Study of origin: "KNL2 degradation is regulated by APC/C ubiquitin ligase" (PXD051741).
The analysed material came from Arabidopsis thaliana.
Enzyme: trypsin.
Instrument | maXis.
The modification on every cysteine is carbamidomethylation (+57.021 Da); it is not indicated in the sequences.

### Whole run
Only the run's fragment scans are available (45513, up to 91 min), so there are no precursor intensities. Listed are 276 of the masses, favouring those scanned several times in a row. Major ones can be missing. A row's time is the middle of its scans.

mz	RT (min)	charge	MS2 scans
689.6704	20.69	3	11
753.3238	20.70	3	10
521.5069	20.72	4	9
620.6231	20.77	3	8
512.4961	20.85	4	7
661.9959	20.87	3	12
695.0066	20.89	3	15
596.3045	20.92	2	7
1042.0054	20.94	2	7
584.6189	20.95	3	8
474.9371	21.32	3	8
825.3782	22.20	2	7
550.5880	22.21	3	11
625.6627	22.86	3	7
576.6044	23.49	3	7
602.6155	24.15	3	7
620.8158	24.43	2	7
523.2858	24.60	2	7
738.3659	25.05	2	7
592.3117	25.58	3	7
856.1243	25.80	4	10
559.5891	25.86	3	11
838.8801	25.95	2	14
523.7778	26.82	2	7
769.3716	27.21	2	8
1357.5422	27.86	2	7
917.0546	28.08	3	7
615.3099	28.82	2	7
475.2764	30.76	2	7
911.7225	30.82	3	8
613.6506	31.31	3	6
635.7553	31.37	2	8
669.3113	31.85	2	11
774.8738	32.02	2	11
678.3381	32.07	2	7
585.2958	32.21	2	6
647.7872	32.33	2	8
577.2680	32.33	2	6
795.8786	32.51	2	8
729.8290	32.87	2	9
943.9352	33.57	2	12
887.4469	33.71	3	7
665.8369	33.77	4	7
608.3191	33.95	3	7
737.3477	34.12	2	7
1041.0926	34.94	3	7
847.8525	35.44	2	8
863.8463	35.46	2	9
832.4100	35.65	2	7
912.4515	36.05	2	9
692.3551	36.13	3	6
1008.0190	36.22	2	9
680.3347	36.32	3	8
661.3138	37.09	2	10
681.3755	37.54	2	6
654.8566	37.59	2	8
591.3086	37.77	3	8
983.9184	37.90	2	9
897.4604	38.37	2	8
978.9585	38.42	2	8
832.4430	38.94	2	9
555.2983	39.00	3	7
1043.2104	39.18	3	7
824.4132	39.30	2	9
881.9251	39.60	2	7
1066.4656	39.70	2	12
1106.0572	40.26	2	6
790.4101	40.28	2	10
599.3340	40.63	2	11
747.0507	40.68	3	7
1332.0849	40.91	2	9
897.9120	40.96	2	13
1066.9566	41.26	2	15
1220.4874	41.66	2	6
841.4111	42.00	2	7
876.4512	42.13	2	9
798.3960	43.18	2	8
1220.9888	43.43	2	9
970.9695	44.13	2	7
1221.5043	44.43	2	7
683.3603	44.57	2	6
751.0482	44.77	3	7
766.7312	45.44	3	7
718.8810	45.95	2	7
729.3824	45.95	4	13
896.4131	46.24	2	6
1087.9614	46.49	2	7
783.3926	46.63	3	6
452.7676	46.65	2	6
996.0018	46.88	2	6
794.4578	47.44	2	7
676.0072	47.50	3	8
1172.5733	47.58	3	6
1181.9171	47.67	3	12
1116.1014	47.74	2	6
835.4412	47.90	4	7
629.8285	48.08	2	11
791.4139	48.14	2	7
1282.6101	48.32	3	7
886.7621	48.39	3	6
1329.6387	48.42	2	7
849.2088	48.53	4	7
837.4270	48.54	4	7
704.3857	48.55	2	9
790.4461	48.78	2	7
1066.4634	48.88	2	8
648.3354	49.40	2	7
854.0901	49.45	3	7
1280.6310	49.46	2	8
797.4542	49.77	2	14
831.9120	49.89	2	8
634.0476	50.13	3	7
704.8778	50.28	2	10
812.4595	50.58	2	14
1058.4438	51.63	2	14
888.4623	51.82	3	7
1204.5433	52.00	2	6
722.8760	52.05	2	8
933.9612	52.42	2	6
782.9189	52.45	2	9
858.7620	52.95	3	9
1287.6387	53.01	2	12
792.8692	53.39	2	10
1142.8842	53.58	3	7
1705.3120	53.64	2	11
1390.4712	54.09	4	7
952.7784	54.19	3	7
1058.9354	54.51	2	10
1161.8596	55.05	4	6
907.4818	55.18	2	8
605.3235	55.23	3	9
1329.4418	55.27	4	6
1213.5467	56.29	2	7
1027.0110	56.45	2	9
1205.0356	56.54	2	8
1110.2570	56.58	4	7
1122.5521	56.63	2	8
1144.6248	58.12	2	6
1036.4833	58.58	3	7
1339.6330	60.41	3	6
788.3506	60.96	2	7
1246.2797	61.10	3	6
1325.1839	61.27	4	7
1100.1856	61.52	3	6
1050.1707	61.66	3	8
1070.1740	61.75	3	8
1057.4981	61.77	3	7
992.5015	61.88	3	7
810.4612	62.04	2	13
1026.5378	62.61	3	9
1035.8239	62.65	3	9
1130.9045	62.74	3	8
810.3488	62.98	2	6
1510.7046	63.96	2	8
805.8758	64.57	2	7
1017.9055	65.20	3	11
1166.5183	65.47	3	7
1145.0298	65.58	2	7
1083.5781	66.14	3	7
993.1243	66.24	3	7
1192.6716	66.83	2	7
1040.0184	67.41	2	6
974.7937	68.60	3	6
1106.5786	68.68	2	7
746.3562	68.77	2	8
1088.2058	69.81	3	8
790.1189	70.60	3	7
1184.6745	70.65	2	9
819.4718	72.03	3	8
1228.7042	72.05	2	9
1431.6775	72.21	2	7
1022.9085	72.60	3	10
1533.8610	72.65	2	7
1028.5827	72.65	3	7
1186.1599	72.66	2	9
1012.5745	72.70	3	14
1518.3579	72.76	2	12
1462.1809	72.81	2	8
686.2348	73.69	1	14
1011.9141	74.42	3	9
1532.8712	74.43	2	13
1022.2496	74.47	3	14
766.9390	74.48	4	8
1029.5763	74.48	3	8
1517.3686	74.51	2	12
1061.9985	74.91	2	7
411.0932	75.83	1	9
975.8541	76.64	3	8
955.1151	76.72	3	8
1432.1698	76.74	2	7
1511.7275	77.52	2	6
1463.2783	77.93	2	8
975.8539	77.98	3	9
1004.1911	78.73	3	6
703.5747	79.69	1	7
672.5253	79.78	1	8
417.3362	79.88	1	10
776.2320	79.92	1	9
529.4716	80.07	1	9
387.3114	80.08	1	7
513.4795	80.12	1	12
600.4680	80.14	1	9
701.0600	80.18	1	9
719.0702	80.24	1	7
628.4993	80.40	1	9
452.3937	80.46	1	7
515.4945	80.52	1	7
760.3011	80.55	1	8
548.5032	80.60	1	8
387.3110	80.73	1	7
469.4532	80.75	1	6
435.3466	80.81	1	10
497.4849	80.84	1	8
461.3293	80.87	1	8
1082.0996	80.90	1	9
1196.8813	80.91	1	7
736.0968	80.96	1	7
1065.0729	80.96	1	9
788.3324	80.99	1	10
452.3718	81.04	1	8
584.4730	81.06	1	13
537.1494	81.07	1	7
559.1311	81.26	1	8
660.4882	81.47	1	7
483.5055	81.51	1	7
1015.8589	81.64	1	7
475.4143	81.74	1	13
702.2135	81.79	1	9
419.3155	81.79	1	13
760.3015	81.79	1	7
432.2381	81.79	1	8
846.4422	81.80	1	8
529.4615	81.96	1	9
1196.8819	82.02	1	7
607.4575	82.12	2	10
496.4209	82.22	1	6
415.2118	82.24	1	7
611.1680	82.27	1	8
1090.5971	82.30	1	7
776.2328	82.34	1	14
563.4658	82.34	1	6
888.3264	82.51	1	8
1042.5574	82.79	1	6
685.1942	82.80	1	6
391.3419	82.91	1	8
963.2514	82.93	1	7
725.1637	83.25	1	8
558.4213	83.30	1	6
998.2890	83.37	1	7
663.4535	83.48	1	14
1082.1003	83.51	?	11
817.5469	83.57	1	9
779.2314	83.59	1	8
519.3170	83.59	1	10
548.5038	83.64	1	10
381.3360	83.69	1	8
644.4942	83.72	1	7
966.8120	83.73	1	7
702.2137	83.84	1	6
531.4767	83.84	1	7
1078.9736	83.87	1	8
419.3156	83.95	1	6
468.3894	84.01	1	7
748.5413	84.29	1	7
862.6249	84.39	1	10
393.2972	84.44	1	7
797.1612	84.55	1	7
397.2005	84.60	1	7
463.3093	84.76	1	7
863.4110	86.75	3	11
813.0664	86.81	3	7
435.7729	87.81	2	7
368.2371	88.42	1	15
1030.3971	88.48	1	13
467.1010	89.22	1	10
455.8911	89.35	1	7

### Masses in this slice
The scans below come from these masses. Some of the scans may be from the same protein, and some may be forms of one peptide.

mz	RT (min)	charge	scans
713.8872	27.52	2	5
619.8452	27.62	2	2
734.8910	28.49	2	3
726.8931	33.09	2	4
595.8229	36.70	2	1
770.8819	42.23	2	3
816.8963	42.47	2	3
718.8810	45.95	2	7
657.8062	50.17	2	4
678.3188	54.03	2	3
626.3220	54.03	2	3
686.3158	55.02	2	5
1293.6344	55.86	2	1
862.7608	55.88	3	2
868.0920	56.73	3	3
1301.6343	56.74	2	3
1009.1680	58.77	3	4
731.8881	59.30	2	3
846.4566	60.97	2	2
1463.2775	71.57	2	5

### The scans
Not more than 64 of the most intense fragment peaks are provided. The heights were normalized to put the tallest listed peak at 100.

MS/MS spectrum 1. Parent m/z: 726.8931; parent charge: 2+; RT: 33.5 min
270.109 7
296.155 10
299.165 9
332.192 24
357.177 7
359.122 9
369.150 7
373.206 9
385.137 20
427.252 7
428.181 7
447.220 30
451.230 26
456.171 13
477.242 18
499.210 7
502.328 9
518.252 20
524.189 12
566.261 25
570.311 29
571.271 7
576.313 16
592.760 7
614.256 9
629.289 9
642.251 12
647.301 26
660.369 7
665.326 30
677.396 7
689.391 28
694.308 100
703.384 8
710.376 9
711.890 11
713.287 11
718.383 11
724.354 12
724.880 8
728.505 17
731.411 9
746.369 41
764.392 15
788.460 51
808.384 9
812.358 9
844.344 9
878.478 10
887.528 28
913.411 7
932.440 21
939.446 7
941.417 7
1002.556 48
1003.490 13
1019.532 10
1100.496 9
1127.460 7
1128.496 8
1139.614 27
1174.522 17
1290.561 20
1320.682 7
Fragment annotation: y5 (477.242) | y6 +V (576.313) | y7 +L (689.391) | y8 +V (788.460) | y9 +V (887.528) | y10 +D (1002.556) | y11 +H (1139.614) | y11 2+ (570.311) | b4 (451.230) | b5 +D (566.261) | b6 +V (665.326) | b7 +V (764.392) | p-NH3 2+ (718.383) | internal DVVL (427.252)
Plausible peptides: {"[Delta:H(2)C(2)]-STVHDVVLVGGSTR": "moderate"}
Source protein: Heat shock 70 kDa protein 1 (HSP70-1, P22953), if the peptide is right

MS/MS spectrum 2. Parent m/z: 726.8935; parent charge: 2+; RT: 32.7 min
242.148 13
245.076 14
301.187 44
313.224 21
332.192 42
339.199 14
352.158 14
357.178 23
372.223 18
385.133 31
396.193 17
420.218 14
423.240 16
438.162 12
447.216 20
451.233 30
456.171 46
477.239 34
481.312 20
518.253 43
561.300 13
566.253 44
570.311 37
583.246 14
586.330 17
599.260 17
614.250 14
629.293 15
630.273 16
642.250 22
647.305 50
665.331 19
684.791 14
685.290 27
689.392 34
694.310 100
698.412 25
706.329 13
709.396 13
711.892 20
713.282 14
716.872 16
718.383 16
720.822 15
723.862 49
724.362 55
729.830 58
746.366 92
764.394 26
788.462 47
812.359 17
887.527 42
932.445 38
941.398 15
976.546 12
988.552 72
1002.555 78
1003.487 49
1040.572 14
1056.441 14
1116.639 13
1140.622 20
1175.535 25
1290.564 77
Fragment annotation: y4 (420.218) | y5 +G (477.239) | y7 +LV (689.392) | y8 +V (788.462) | y9 +V (887.527) | y10 +D (1002.555) | y11 2+ +H (570.311) | b4 (451.233) | b5 +D (566.253) | b6 +V (665.331) | b7 +V (764.394) | b9 +LV (976.546) | y11-H2O 2+ (561.300) | b6-H2O (647.305) | p-NH3 2+ (718.383)
Plausible peptides: {"[Delta:H(2)C(2)]-STVHDVVLVGGSTR": "moderate"}
Source protein: Heat shock 70 kDa protein 1 (HSP70-1, P22953), if the peptide is right

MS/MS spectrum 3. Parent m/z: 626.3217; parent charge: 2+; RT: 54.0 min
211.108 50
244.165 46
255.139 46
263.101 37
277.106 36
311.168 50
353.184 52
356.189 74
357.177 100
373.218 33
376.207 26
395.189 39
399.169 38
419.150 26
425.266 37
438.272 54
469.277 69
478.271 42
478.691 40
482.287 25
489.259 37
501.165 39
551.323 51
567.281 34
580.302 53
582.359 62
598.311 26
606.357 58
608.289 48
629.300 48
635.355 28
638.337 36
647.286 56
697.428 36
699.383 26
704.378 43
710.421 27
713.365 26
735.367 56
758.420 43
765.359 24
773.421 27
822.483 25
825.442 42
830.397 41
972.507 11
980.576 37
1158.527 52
Fragment annotation: b3 +VQQ (356.189) | b4 +L (469.277) | b5 +L (582.359) | b6 +Q (710.421) | b7 +D (825.442) | b8 +F (972.507) | y2-NH3 (263.101) | y6-H2O (765.359) | b2-NH3 (211.108)
Plausible peptides: {"VQQLLQDFFN": "very high"}
Source protein: Heat shock 70 kDa protein 1 (HSP70-1, P22953) (or a close relative)

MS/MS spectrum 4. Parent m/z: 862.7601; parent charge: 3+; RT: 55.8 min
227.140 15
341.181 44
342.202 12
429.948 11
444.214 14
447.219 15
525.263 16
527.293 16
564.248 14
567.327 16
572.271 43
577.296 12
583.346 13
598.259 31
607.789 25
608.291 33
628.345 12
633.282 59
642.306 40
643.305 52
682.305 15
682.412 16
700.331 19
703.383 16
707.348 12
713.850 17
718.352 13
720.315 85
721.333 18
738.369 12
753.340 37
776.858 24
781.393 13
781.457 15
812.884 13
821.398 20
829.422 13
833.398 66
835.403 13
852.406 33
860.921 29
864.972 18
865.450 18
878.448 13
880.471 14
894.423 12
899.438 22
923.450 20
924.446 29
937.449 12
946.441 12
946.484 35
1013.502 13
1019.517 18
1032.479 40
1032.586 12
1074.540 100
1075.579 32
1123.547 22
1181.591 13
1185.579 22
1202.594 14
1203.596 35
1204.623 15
Fragment annotation: y4 (447.219) | y6 +GE (633.282) | y7 +S (720.315) | y8 +L (833.398) | y9 +I (946.484) | y11 +GA (1074.540) | y12 +Q (1202.594) | y23 2+ (1123.547) | b2 +[Delta:H(2)C(2)]-SI (227.140) | b3 +N (341.181) | b6 +PDE (682.305) | b7 +A (753.340) | b8 +V (852.406) | b9 +A (923.450) | y12-NH3 (1185.579)
Plausible peptides: {"[Delta:H(2)C(2)]-SINPDEAVAYGAAVQGAILSGEGNEK": "moderate"}
Source protein: Heat shock 70 kDa protein 1 (HSP70-1, P22953), if the peptide is right

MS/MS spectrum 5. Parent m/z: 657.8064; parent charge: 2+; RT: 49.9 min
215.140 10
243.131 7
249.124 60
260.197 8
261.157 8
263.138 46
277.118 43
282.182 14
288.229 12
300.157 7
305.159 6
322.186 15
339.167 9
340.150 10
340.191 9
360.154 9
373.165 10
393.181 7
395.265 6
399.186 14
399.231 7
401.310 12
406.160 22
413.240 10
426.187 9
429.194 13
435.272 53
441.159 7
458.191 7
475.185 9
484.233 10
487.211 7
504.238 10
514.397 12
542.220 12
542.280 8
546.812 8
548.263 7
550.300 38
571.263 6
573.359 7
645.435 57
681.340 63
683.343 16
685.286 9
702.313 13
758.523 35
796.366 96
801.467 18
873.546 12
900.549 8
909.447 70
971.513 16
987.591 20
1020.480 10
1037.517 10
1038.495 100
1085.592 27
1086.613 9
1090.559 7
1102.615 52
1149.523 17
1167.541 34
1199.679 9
Fragment annotation: y2 +FR (322.186) | y3 +L (435.272) | y4 +D (550.300) | y5 +M (681.340) | y6 +N[Deamidated] (796.366) | y7 +L (909.447) | y8 +E (1038.495) | y9 +E (1167.541) | b2 +FE (277.118) | b3 +E (406.160) | y2-NH3 (305.159) | y8-H2O (1020.480) | y9-H2O (1149.523) | a2 (249.124) | internal LN[Deamidated]MD (475.185)
Plausible peptides: {"FEELN[Deamidated]MDLFR": "very high"}
Source protein: Heat shock 70 kDa protein 1 (HSP70-1, P22953) (or a close relative)

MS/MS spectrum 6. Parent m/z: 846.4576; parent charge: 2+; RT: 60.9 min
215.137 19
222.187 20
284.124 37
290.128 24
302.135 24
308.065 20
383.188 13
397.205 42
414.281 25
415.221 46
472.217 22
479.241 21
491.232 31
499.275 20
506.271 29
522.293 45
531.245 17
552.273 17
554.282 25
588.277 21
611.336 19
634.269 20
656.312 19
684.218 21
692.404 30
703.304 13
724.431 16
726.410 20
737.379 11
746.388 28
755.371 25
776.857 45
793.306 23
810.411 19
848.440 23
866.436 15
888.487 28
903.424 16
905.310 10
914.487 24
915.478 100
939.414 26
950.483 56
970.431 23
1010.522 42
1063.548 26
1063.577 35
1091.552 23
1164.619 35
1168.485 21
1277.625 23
Fragment annotation: y4 (522.293) | y6 +GI (692.404) | y8 +EE (950.483) | y9 +I (1063.577) | y10 +T (1164.619) | b3 +DVS (302.135) | b4 +L (415.221) | b3-H2O (284.124) | b4-H2O (397.205) | b6-H2O (611.336) | b7-H2O (724.431)
Plausible peptides: {"DVSLLTIEEGIFEVK": "very high"}
Source protein: Heat shock 70 kDa protein 1 (HSP70-1, P22953) (or a close relative)

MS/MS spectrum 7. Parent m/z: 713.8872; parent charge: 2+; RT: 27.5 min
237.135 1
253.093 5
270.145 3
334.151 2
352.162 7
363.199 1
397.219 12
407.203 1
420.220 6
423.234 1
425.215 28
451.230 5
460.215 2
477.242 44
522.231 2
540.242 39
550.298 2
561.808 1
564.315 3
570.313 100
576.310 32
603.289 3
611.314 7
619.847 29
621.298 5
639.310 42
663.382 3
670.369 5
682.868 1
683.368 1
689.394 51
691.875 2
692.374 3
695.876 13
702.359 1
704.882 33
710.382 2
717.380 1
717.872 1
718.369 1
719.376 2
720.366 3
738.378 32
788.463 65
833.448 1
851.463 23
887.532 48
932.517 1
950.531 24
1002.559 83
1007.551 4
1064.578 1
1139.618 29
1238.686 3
Fragment annotation: y3 +STR (363.199) | y4 +G (420.220) | y5 +G (477.242) | y6 +V (576.310) | y7 +L (689.394) | y8 +V (788.463) | y9 +V (887.532) | y10 +D (1002.559) | y11 +H (1139.618) | y11 2+ (570.313) | y12 +V (1238.686) | y12 2+ (619.847) | y13 2+ +T (670.369) | b4 (425.215) | b5 +D (540.242) | b6 +V (639.310) | b7 +V (738.378) | b8 +L (851.463) | b9 +V (950.531) | b10 +G (1007.551) | b11 +G (1064.578) | y5-NH3 (460.215) | b3-H2O (270.145) | b4-H2O (407.203) | b5-H2O (522.231) | b6-H2O (621.298) | b7-H2O (720.366) | b8-H2O (833.448) | b9-H2O (932.517) | a4 (397.219) | a6 (611.314) | a7 (710.382) | p-H2O 2+ (704.882) | internal VH (237.135) | internal HD (253.093) | internal VHD (352.162) | internal VHDV (451.230)
Plausible peptides: {"STVHDVVLVGGSTR": "very high"}
Source protein: Heat shock 70 kDa protein 1 (HSP70-1, P22953)

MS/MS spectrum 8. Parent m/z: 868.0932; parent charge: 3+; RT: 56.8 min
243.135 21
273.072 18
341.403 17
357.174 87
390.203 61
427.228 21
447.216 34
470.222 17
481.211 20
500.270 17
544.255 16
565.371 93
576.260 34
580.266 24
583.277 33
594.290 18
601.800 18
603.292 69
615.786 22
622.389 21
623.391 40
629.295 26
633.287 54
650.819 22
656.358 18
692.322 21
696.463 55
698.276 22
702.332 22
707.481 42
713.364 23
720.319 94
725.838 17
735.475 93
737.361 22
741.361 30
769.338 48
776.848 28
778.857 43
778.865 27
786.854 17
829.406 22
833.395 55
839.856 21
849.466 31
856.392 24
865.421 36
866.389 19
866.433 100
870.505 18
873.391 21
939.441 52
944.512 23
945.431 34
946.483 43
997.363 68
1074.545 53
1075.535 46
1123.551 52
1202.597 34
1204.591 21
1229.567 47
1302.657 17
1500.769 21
Fragment annotation: y3 +NEK (390.203) | y4 +G (447.216) | y5 +E (576.260) | y6 +G (633.287) | y7 +S (720.319) | y8 +L (833.395) | y9 +I (946.483) | y11 +GA (1074.545) | y12 +Q (1202.597) | y12 2+ (601.800) | y16 (1500.769) | y23 2+ (1123.551) | b2 +[Acetyl]-SI (243.135) | b3 +N (357.174) | b7 (769.338) | b9 +VA (939.441) | y15-H2O 2+ (713.364)
Plausible peptides: {"[Acetyl]-SINPDEAVAYGAAVQGAILSGEGNEK": "moderate"}
Source protein: Heat shock 70 kDa protein 1 (HSP70-1, P22953), if the peptide is right

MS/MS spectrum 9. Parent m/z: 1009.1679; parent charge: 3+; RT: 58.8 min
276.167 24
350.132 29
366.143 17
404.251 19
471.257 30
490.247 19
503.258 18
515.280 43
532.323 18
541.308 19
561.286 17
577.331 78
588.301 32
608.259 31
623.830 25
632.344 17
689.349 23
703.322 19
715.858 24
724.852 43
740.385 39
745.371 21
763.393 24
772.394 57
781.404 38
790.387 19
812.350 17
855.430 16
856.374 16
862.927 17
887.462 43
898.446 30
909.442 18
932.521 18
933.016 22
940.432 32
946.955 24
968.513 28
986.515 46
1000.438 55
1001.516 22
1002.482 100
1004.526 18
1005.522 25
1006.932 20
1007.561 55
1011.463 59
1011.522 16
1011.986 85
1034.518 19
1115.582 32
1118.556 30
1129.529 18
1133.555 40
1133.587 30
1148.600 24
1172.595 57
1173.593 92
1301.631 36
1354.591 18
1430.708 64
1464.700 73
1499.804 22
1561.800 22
Fragment annotation: y2 +TR (276.167) | y5 +STI (577.331) | y6 +Y (740.385) | y7 +F (887.462) | y8 +D (1002.482) | y9 +I (1115.582) | y10 +G (1172.595) | y11 +E (1301.631) | y12 +Y (1464.700) | y16 2+ (946.955) | y19 2+ +TIE (1118.556) | b5 (490.247) | b6 +A (561.286) | b7 +Q (689.349) | b8 +T (790.387) | b10 +TI (1004.526) | b11 +E (1133.555) | b15 (1561.800) | b8-H2O (772.394) | b10-H2O (986.515) | b14-H2O (1430.708) | internal YEG (350.132)
Plausible peptides: {"TLSSTAQTTIEIDSLYEGIDFYSTITR": "very high"}
Source protein: Heat shock 70 kDa protein 1 (HSP70-1, P22953)

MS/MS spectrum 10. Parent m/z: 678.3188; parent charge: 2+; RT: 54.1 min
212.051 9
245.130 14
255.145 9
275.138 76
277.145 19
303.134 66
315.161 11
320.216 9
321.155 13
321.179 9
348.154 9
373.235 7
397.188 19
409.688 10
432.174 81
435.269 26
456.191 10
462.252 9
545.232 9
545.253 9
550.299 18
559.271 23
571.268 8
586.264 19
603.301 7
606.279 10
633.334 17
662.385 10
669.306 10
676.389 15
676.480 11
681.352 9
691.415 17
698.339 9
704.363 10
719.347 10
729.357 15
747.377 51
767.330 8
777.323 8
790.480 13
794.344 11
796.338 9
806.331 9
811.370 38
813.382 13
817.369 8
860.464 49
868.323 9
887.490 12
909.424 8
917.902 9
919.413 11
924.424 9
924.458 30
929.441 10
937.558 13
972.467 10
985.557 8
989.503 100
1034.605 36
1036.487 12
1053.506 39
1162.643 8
Fragment annotation: y3 +LFR (435.269) | y4 +D (550.299) | y6 +NM[Oxidation] (811.370) | y7 +L (924.458) | y8 +E (1053.506) | b2 +[Delta:H(2)C(2)]-FE (303.134) | b3 +E (432.174) | b4 +L (545.253) | b6 +NM[Oxidation] (806.331) | y5-CH4SO (633.334) | y6-CH4SO (747.377) | y6-NH3 (794.344) | y6-H2O 2+ (397.188) | y7-CH4SO (860.464) | y8-CH4SO (989.503) | y8-NH3 (1036.487) | a2 (275.138) | p-H2O 2+ (669.306)
Plausible peptides: {"[Delta:H(2)C(2)]-FEELNM[Oxidation]DLFR": "high"}
Source protein: Heat shock 70 kDa protein 1 (HSP70-1, P22953) (or a close relative)

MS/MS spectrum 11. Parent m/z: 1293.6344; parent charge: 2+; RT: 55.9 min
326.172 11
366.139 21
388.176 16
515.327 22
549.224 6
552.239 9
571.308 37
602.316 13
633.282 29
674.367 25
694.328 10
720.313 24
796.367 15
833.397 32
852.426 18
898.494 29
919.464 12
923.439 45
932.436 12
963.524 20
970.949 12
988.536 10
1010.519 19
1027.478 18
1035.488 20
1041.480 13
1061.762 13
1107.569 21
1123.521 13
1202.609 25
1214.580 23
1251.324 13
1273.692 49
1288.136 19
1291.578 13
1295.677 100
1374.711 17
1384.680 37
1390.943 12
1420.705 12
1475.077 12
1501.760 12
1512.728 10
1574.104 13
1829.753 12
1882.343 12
Fragment annotation: y6 (633.282) | y7 +S (720.313) | y8 +L (833.397) | y12 (1202.609) | b8 (852.426) | b9 +A (923.439) | b12 +YGA (1214.580) | b14 +AV (1384.680) | b15 +Q (1512.728)
Plausible peptides: {"[Delta:H(2)C(2)]-SINPDEAVAYGAAVQGAILSGEGNEK": "very low"}
Source protein: Heat shock 70 kDa protein 1 (HSP70-1, P22953), if the peptide is right

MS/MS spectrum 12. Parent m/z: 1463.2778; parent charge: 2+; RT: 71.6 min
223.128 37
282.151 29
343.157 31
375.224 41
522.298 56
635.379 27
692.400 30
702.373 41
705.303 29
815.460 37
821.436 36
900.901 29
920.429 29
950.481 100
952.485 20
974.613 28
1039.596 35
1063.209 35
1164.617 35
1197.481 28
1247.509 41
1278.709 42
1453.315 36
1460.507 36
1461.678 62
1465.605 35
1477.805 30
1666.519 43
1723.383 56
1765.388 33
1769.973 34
Compared with scan 6, the neutral mass is about 1233.64 Da heavier. The peaks in common include that scan's y4, y6, y8 and y10.
Fragment annotation: y3 +EVK (375.224) | y4 +F (522.298) | y5 +I (635.379) | y6 +G (692.400) | y7 +E (821.436) | y8 +E (950.481) | y10 +TI (1164.617) | y13 +SLL (1477.805) | b6 (702.373) | b7 +L (815.460)
Plausible peptides: {"NVLIFDLGGGTFDVSLLTIEEGIFEVK": "high"}
Source protein: Heat shock 70 kDa protein 1 (HSP70-1, P22953) (or a close relative)

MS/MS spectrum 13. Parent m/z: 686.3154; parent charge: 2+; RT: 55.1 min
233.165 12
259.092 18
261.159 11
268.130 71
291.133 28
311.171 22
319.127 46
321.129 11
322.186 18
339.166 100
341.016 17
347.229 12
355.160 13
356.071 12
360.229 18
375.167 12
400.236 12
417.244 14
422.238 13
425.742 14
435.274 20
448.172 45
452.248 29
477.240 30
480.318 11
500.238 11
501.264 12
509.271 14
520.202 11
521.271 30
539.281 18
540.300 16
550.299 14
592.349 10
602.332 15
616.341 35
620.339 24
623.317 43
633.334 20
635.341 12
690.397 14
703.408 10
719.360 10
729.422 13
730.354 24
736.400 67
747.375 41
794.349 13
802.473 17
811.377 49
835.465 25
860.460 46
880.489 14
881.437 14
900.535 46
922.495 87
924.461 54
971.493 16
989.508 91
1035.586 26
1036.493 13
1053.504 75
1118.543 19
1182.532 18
Relative to scan 10, this peptide measures about 15.99 Da heavier. Recurring here: that scan's y3, y4, y6, y7 and y8. Shifted by that mass: scan 10's b2 to 319.127, b3 to 448.172.
Fragment annotation: y2 +FR (322.186) | y3 +L (435.274) | y4 +D (550.299) | y6 +NM[Oxidation] (811.377) | y7 +L (924.461) | y8 +E (1053.504) | y9 +E (1182.532) | b2 +[Acetyl]-FE (319.127) | b3 +E (448.172) | y5-CH4SO (633.334) | y6-CH4SO (747.375) | y6-NH3 (794.349) | y7-CH4SO (860.460) | y8-CH4SO (989.508) | y9-CH4SO (1118.543) | a2 (291.133) | internal LNM[Oxidation] (375.167)
Plausible peptides: {"[Acetyl]-FEELNM[Oxidation]DLFR": "high"}
Source protein: Heat shock 70 kDa protein 1 (HSP70-1, P22953) (or a close relative)

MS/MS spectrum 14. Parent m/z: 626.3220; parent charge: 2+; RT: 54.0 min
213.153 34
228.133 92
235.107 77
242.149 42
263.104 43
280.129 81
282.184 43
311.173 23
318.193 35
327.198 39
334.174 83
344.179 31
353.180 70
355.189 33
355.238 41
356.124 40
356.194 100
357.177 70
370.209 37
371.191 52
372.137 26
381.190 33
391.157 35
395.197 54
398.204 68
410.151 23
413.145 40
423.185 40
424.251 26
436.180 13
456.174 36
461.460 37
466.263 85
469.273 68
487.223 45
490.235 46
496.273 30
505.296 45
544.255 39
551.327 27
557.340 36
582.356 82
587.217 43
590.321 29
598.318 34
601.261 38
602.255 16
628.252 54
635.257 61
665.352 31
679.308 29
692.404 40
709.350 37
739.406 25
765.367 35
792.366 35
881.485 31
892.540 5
Same precursor as scan 3 and at about the same time. Recurring here: that scan's b3, b4 and b5.
Fragment annotation: y2 +FN (280.129) | b2 +VQ (228.133) | b3 +Q (356.194) | b4 +L (469.273) | b5 +L (582.356) | y2-NH3 (263.104) | b6-H2O (692.404) | internal LQD (357.177) | internal QQL (370.209) | internal QDF (391.157)
Plausible peptides: {"VQQLLQDFFN": "very high"}
Source protein: Heat shock 70 kDa protein 1 (HSP70-1, P22953) (or a close relative)

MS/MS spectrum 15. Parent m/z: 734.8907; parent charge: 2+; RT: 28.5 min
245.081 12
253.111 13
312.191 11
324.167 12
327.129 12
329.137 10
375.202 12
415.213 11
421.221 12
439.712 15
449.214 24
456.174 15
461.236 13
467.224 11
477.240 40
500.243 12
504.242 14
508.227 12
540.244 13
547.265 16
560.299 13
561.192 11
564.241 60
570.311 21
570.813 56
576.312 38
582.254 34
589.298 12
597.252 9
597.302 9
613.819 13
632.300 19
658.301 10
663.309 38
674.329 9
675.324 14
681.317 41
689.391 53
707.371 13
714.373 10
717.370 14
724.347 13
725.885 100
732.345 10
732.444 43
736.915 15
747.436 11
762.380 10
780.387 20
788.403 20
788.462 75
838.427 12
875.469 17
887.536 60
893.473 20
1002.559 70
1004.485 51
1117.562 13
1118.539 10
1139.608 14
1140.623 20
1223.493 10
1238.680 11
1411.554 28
Against scan 7, this peptide measures about 42.01 Da heavier. The peaks in common include scan 7's y6, y7, y8, y9, y10, y11, y11 2+ and y12. Moved by the same mass: that scan's b4 to 467.224, b5 to 582.254, b6 to 681.317, b7 to 780.387, b8 to 893.473.
Fragment annotation: y5 (477.240) | y6 +V (576.312) | y7 +L (689.391) | y8 +V (788.462) | y9 +V (887.536) | y10 +D (1002.559) | y11 +H (1139.608) | y11 2+ (570.311) | y12 +V (1238.680) | b4 (467.224) | b5 +D (582.254) | b6 +V (681.317) | b7 +V (780.387) | b8 +L (893.473) | b12 2+ (597.302) | b4-H2O (449.214) | b5-H2O (564.241) | b6-H2O (663.309) | b7-H2O (762.380) | b8-H2O (875.469) | p-H2O 2+ (725.885)
Plausible peptides: {"[Acetyl]-STVHDVVLVGGSTR": "high"}
Source protein: Heat shock 70 kDa protein 1 (HSP70-1, P22953)

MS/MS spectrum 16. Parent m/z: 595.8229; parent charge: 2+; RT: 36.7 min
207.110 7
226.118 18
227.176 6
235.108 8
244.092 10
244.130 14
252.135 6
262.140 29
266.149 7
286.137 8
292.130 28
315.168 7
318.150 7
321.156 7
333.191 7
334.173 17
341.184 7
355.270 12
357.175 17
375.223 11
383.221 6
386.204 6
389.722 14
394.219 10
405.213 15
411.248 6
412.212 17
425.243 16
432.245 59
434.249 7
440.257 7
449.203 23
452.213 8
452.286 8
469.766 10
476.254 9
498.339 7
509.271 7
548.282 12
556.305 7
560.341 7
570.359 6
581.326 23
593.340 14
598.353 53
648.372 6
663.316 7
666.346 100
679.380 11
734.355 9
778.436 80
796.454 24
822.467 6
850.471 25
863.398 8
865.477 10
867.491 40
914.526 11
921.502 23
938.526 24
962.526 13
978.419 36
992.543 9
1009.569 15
Fragment annotation: y2 +DK (262.140) | y3 +L (375.223) | y4 +G (432.245) | y6 +AY (666.346) | y8 +AI (850.471) | y9 +A (921.502) | y10 +A (992.543) | b4 (341.184) | y2-H2O (244.130) | b3-H2O (252.135) | internal GLD (286.137) | internal AYG (292.130) | internal TAAA (315.168) | internal YGL (334.173) | internal IAYG (405.213) | internal YGLD (449.203)
Plausible peptides: {"PTAAAIAYGLDK": "very high"}
Source protein: Heat shock 70 kDa protein 1 (HSP70-1, P22953) (or a close relative)

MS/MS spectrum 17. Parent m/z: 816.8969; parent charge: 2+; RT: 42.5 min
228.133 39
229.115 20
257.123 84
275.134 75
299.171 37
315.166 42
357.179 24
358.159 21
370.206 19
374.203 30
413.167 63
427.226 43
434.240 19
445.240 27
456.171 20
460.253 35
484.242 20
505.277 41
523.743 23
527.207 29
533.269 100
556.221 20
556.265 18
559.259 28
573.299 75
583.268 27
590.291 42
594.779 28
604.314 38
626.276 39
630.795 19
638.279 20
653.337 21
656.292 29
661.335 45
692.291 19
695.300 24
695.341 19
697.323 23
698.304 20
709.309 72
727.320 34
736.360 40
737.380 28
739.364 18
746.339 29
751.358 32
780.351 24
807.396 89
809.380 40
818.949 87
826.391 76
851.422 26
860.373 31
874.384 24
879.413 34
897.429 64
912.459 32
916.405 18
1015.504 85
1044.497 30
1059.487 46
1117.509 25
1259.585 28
Fragment annotation: y3 +QGA (275.134) | y4 +V (374.203) | y5 +A (445.240) | y7 +GA (573.299) | y8 +Y (736.360) | y9 +A (807.396) | b3 +SIN (315.166) | b6 +PDE (656.292) | b7 +A (727.320) | b8 +V (826.391) | b9 +A (897.429) | b11 +YG (1117.509) | b13 +AA (1259.585) | y3-H2O (257.123) | y4-NH3 (357.179) | y7-NH3 (556.265) | b6-H2O (638.279) | b7-H2O (709.309) | b9-H2O (879.413) | internal AVQ (299.171) | internal AAVQ (370.206) | internal PDEA (413.167) | internal NPDE (456.171) | internal PDEAVA (583.268)
Plausible peptides: {"SINPDEAVAYGAAVQGA": "very high"}
Source protein: Heat shock 70 kDa protein 1 (HSP70-1, P22953)

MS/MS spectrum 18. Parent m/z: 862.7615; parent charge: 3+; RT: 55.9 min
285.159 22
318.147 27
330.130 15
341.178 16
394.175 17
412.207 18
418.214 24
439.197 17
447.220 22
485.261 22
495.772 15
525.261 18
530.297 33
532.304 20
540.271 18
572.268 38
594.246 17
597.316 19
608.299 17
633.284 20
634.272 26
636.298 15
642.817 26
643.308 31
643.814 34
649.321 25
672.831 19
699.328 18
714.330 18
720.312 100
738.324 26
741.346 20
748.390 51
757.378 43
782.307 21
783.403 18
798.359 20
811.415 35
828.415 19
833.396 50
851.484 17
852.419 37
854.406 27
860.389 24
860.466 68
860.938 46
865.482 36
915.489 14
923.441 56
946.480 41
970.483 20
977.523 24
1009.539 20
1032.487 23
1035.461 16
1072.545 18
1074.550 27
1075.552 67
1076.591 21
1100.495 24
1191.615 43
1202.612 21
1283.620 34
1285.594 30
Fragment annotation: y4 (447.220) | y6 +GE (633.284) | y7 +S (720.312) | y8 +L (833.396) | y9 +I (946.480) | y11 +GA (1074.550) | y12 +Q (1202.612) | b3 +[Delta:H(2)C(2)]-SIN (341.178) | b8 (852.419) | b9 +A (923.441) | b13 (1285.594) | y13-NH3 2+ (642.817)
Plausible peptides: {"[Delta:H(2)C(2)]-SINPDEAVAYGAAVQGAILSGEGNEK": "very low"}
Source protein: Heat shock 70 kDa protein 1 (HSP70-1, P22953), if the peptide is right

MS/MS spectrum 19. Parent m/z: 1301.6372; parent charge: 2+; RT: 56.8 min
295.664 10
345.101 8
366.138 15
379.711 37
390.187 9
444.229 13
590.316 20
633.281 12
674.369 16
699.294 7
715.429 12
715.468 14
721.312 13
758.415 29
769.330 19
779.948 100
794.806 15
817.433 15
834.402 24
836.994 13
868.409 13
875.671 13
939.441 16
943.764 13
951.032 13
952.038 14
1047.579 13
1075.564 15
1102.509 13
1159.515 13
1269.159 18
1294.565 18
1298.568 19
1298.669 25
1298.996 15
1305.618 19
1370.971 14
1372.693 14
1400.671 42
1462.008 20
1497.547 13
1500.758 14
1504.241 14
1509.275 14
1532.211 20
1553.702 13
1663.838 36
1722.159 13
Fragment annotation: y6 (633.281) | y14 (1372.693) | y16 +GA (1500.758) | y17 +Y (1663.838) | b7 (769.330) | b8 +V (868.409) | b9 +A (939.441) | b10 +Y (1102.509) | b11 +G (1159.515) | b14 +AAV (1400.671)
Plausible peptides: {"[Acetyl]-SINPDEAVAYGAAVQGAILSGEGNEK": "very low"}
Source protein: Heat shock 70 kDa protein 1 (HSP70-1, P22953), if the peptide is right

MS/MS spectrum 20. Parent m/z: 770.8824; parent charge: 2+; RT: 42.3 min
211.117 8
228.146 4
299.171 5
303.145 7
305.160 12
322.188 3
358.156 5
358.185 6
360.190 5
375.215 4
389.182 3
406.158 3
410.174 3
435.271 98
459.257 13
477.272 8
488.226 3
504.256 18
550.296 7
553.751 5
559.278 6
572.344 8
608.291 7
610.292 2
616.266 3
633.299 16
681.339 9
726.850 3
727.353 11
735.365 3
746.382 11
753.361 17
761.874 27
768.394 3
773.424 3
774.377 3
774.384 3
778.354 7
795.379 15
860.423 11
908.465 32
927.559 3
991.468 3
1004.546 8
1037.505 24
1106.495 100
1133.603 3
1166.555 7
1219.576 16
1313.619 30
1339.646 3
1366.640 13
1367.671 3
Against scan 5, this peptide measures about 226.15 Da heavier. The peaks in common include that scan's y2, y3, y4 and y5.
Fragment annotation: y2 +FR (322.188) | y3 +L (435.271) | y4 +D (550.296) | y5 +M (681.339) | y6 +N (795.379) | y7 +L (908.465) | y8 +E (1037.505) | y9 +E (1166.555) | y10 +F (1313.619) | y11 2+ +R (735.365) | b2 +AR (228.146) | b3 +F (375.215) | b4 +E (504.256) | b5 +E (633.299) | b6 +L (746.382) | b7 +N (860.423) | b8 +M (991.468) | b9 +D (1106.495) | b9 2+ (553.751) | b10 +L (1219.576) | b10 2+ (610.292) | b11 +F (1366.640) | y2-NH3 (305.160) | y6-NH3 (778.354) | y11-NH3 2+ (726.850) | b2-NH3 (211.117) | b3-NH3 (358.185) | b5-NH3 (616.266) | p-H2O 2+ (761.874) | internal FEE (406.158)
Plausible peptides: {"ARFEELNMDLFR": "very high"}
Source protein: Heat shock 70 kDa protein 1 (HSP70-1, P22953) (or a close relative)

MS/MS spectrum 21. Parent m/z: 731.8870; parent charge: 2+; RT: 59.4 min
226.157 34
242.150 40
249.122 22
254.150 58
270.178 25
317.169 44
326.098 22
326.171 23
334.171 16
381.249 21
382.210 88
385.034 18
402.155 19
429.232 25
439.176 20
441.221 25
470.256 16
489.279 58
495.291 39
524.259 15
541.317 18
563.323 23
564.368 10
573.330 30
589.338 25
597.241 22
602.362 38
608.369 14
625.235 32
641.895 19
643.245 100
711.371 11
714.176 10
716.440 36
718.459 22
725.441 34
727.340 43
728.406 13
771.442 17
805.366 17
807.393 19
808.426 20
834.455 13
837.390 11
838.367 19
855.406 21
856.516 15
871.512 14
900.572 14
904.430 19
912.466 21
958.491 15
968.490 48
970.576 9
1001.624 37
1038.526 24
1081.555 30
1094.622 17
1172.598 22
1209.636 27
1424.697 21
Fragment annotation: y6 (727.340) | y7 +Q (855.406) | y8 +L (968.490) | y9 +L (1081.555) | y10 +Q (1209.636) | b2 +[Delta:H(2)C(2)]-VQ (254.150) | b3 +Q (382.210) | b4 +L (495.291) | b5 +L (608.369) | y7-H2O (837.390) | y7-NH3 (838.367) | a2 (226.157)
Plausible peptides: {"[Delta:H(2)C(2)]-VQQLLQDFFNGK": "low"}
Source protein: Heat shock 70 kDa protein 1 (HSP70-1, P22953) (or a close relative), if the peptide is right

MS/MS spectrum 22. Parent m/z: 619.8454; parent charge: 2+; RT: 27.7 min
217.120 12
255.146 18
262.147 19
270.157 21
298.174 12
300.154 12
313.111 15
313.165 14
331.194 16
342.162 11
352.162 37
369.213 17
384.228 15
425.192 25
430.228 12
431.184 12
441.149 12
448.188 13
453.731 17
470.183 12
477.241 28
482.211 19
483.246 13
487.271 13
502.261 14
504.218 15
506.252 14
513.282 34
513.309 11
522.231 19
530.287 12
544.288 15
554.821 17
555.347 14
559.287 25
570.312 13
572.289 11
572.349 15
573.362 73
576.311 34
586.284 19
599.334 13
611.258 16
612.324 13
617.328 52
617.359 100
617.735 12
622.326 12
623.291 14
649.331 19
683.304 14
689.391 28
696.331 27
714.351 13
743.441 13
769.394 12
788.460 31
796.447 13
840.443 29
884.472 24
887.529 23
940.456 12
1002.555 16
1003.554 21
Compared with scan 7, the neutral mass is about 188.08 Da lighter. Recurring here: scan 7's y5, y6, y7, y8, y9, y10 and y11 2+. Moved by the same mass: scan 7's b5 to 352.162 (b3 here).
Fragment annotation: y5 (477.241) | y6 +V (576.311) | y7 +L (689.391) | y8 +V (788.460) | y9 +V (887.529) | y10 +D (1002.555) | y11 2+ +H (570.312) | b3 +VHD (352.162) | y6-NH3 (559.287)
Plausible peptides: {"VHDVVLVGGSTR": "very high"}
Source protein: Heat shock 70 kDa protein 1 (HSP70-1, P22953) (or a close relative)

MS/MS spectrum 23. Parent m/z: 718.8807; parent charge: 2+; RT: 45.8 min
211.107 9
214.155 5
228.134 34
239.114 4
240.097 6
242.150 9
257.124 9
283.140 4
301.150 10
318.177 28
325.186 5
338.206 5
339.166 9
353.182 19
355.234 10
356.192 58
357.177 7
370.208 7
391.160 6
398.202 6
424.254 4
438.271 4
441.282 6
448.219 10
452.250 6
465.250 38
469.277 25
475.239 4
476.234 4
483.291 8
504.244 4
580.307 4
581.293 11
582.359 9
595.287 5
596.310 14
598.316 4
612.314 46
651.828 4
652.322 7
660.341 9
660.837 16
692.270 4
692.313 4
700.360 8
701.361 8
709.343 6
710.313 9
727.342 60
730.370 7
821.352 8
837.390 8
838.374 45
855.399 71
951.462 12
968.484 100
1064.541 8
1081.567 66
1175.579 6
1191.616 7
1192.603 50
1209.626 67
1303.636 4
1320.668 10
Relative to scan 14, this peptide measures about 185.12 Da heavier. Shared peaks include scan 14's b2, b3, b4 and b5. Moved by the same mass: that scan's y2 to 465.250 (y4 here).
Fragment annotation: y3 +NGK (318.177) | y4 +F (465.250) | y5 +F (612.314) | y6 +D (727.342) | y7 +Q (855.399) | y8 +L (968.484) | y9 +L (1081.567) | y10 +Q (1209.626) | b2 +VQ (228.134) | b3 +Q (356.192) | b4 +L (469.277) | b5 +L (582.359) | y3-NH3 (301.150) | y4-NH3 (448.219) | y5-NH3 (595.287) | y6-NH3 (710.313) | y7-H2O (837.390) | y7-NH3 (838.374) | y8-NH3 (951.462) | y8-NH3 2+ (476.234) | y9-NH3 (1064.541) | y10-H2O (1191.616) | y10-NH3 (1192.603) | y10-H2O 2+ (596.310) | y11-NH3 (1320.668) | y11-H2O 2+ (660.341) | y11-NH3 2+ (660.837) | b2-NH3 (211.107) | b3-NH3 (339.166) | b4-NH3 (452.250) | a4 (441.282) | internal QL-CO (214.155) | internal QL (242.150) | internal QQ (257.124) | internal QLL (355.234) | internal LQD (357.177) | internal QQL (370.208) | internal QDF (391.160) | internal QQLL (483.291) | internal LQDF (504.244)
Plausible peptides: {"VQQLLQDFFNGK": "very high"}
Source protein: Heat shock 70 kDa protein 1 (HSP70-1, P22953) (or a close relative)

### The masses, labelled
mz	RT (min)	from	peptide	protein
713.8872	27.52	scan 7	STVHDVVLVGGSTR	HSP70-1
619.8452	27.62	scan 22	VHDVVLVGGSTR	HSP70-1 (or a close relative)
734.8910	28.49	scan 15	[Acetyl]-STVHDVVLVGGSTR	HSP70-1
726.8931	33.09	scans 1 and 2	[Delta:H(2)C(2)]-STVHDVVLVGGSTR (uncertain)	HSP70-1, if the peptide is right
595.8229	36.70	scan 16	PTAAAIAYGLDK	HSP70-1 (or a close relative)
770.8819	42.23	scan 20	ARFEELNMDLFR	HSP70-1 (or a close relative)
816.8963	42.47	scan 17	SINPDEAVAYGAAVQGA	HSP70-1
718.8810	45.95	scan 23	VQQLLQDFFNGK	HSP70-1 (or a close relative)
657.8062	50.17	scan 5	FEELN[Deamidated]MDLFR	HSP70-1 (or a close relative)
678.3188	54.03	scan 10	[Delta:H(2)C(2)]-FEELNM[Oxidation]DLFR	HSP70-1 (or a close relative)
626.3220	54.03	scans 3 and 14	VQQLLQDFFN	HSP70-1 (or a close relative)
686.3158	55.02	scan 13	[Acetyl]-FEELNM[Oxidation]DLFR	HSP70-1 (or a close relative)
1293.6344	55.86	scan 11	[Delta:H(2)C(2)]-SINPDEAVAYGAAVQGAILSGEGNEK (only a guess)	HSP70-1, if the peptide is right
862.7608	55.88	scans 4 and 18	[Delta:H(2)C(2)]-SINPDEAVAYGAAVQGAILSGEGNEK (uncertain)	HSP70-1, if the peptide is right
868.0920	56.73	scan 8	[Acetyl]-SINPDEAVAYGAAVQGAILSGEGNEK (uncertain)	HSP70-1, if the peptide is right
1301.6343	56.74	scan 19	[Acetyl]-SINPDEAVAYGAAVQGAILSGEGNEK (only a guess)	HSP70-1, if the peptide is right
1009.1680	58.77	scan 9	TLSSTAQTTIEIDSLYEGIDFYSTITR	HSP70-1
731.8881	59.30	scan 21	[Delta:H(2)C(2)]-VQQLLQDFFNGK (only a guess)	HSP70-1 (or a close relative), if the peptide is right
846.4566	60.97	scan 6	DVSLLTIEEGIFEVK	HSP70-1 (or a close relative)
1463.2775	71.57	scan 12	NVLIFDLGGGTFDVSLLTIEEGIFEVK	HSP70-1 (or a close relative)

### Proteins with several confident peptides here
- Scans 3, 5, 6, 7, 9, 10, 12, 13, 14, 15, 16, 17, 20, 22 and 23: 11 peptides of Heat shock 70 kDa protein 1 (HSP70-1, P22953). These scans cover residues 180-191, 200-226, 279-317, 335-348, 352-363 and 368-384 of its 651 residues. 8 of the peptides could also come from a close relative. Scans 1, 2, 4, 8, 11, 18, 19 and 21 may belong here too.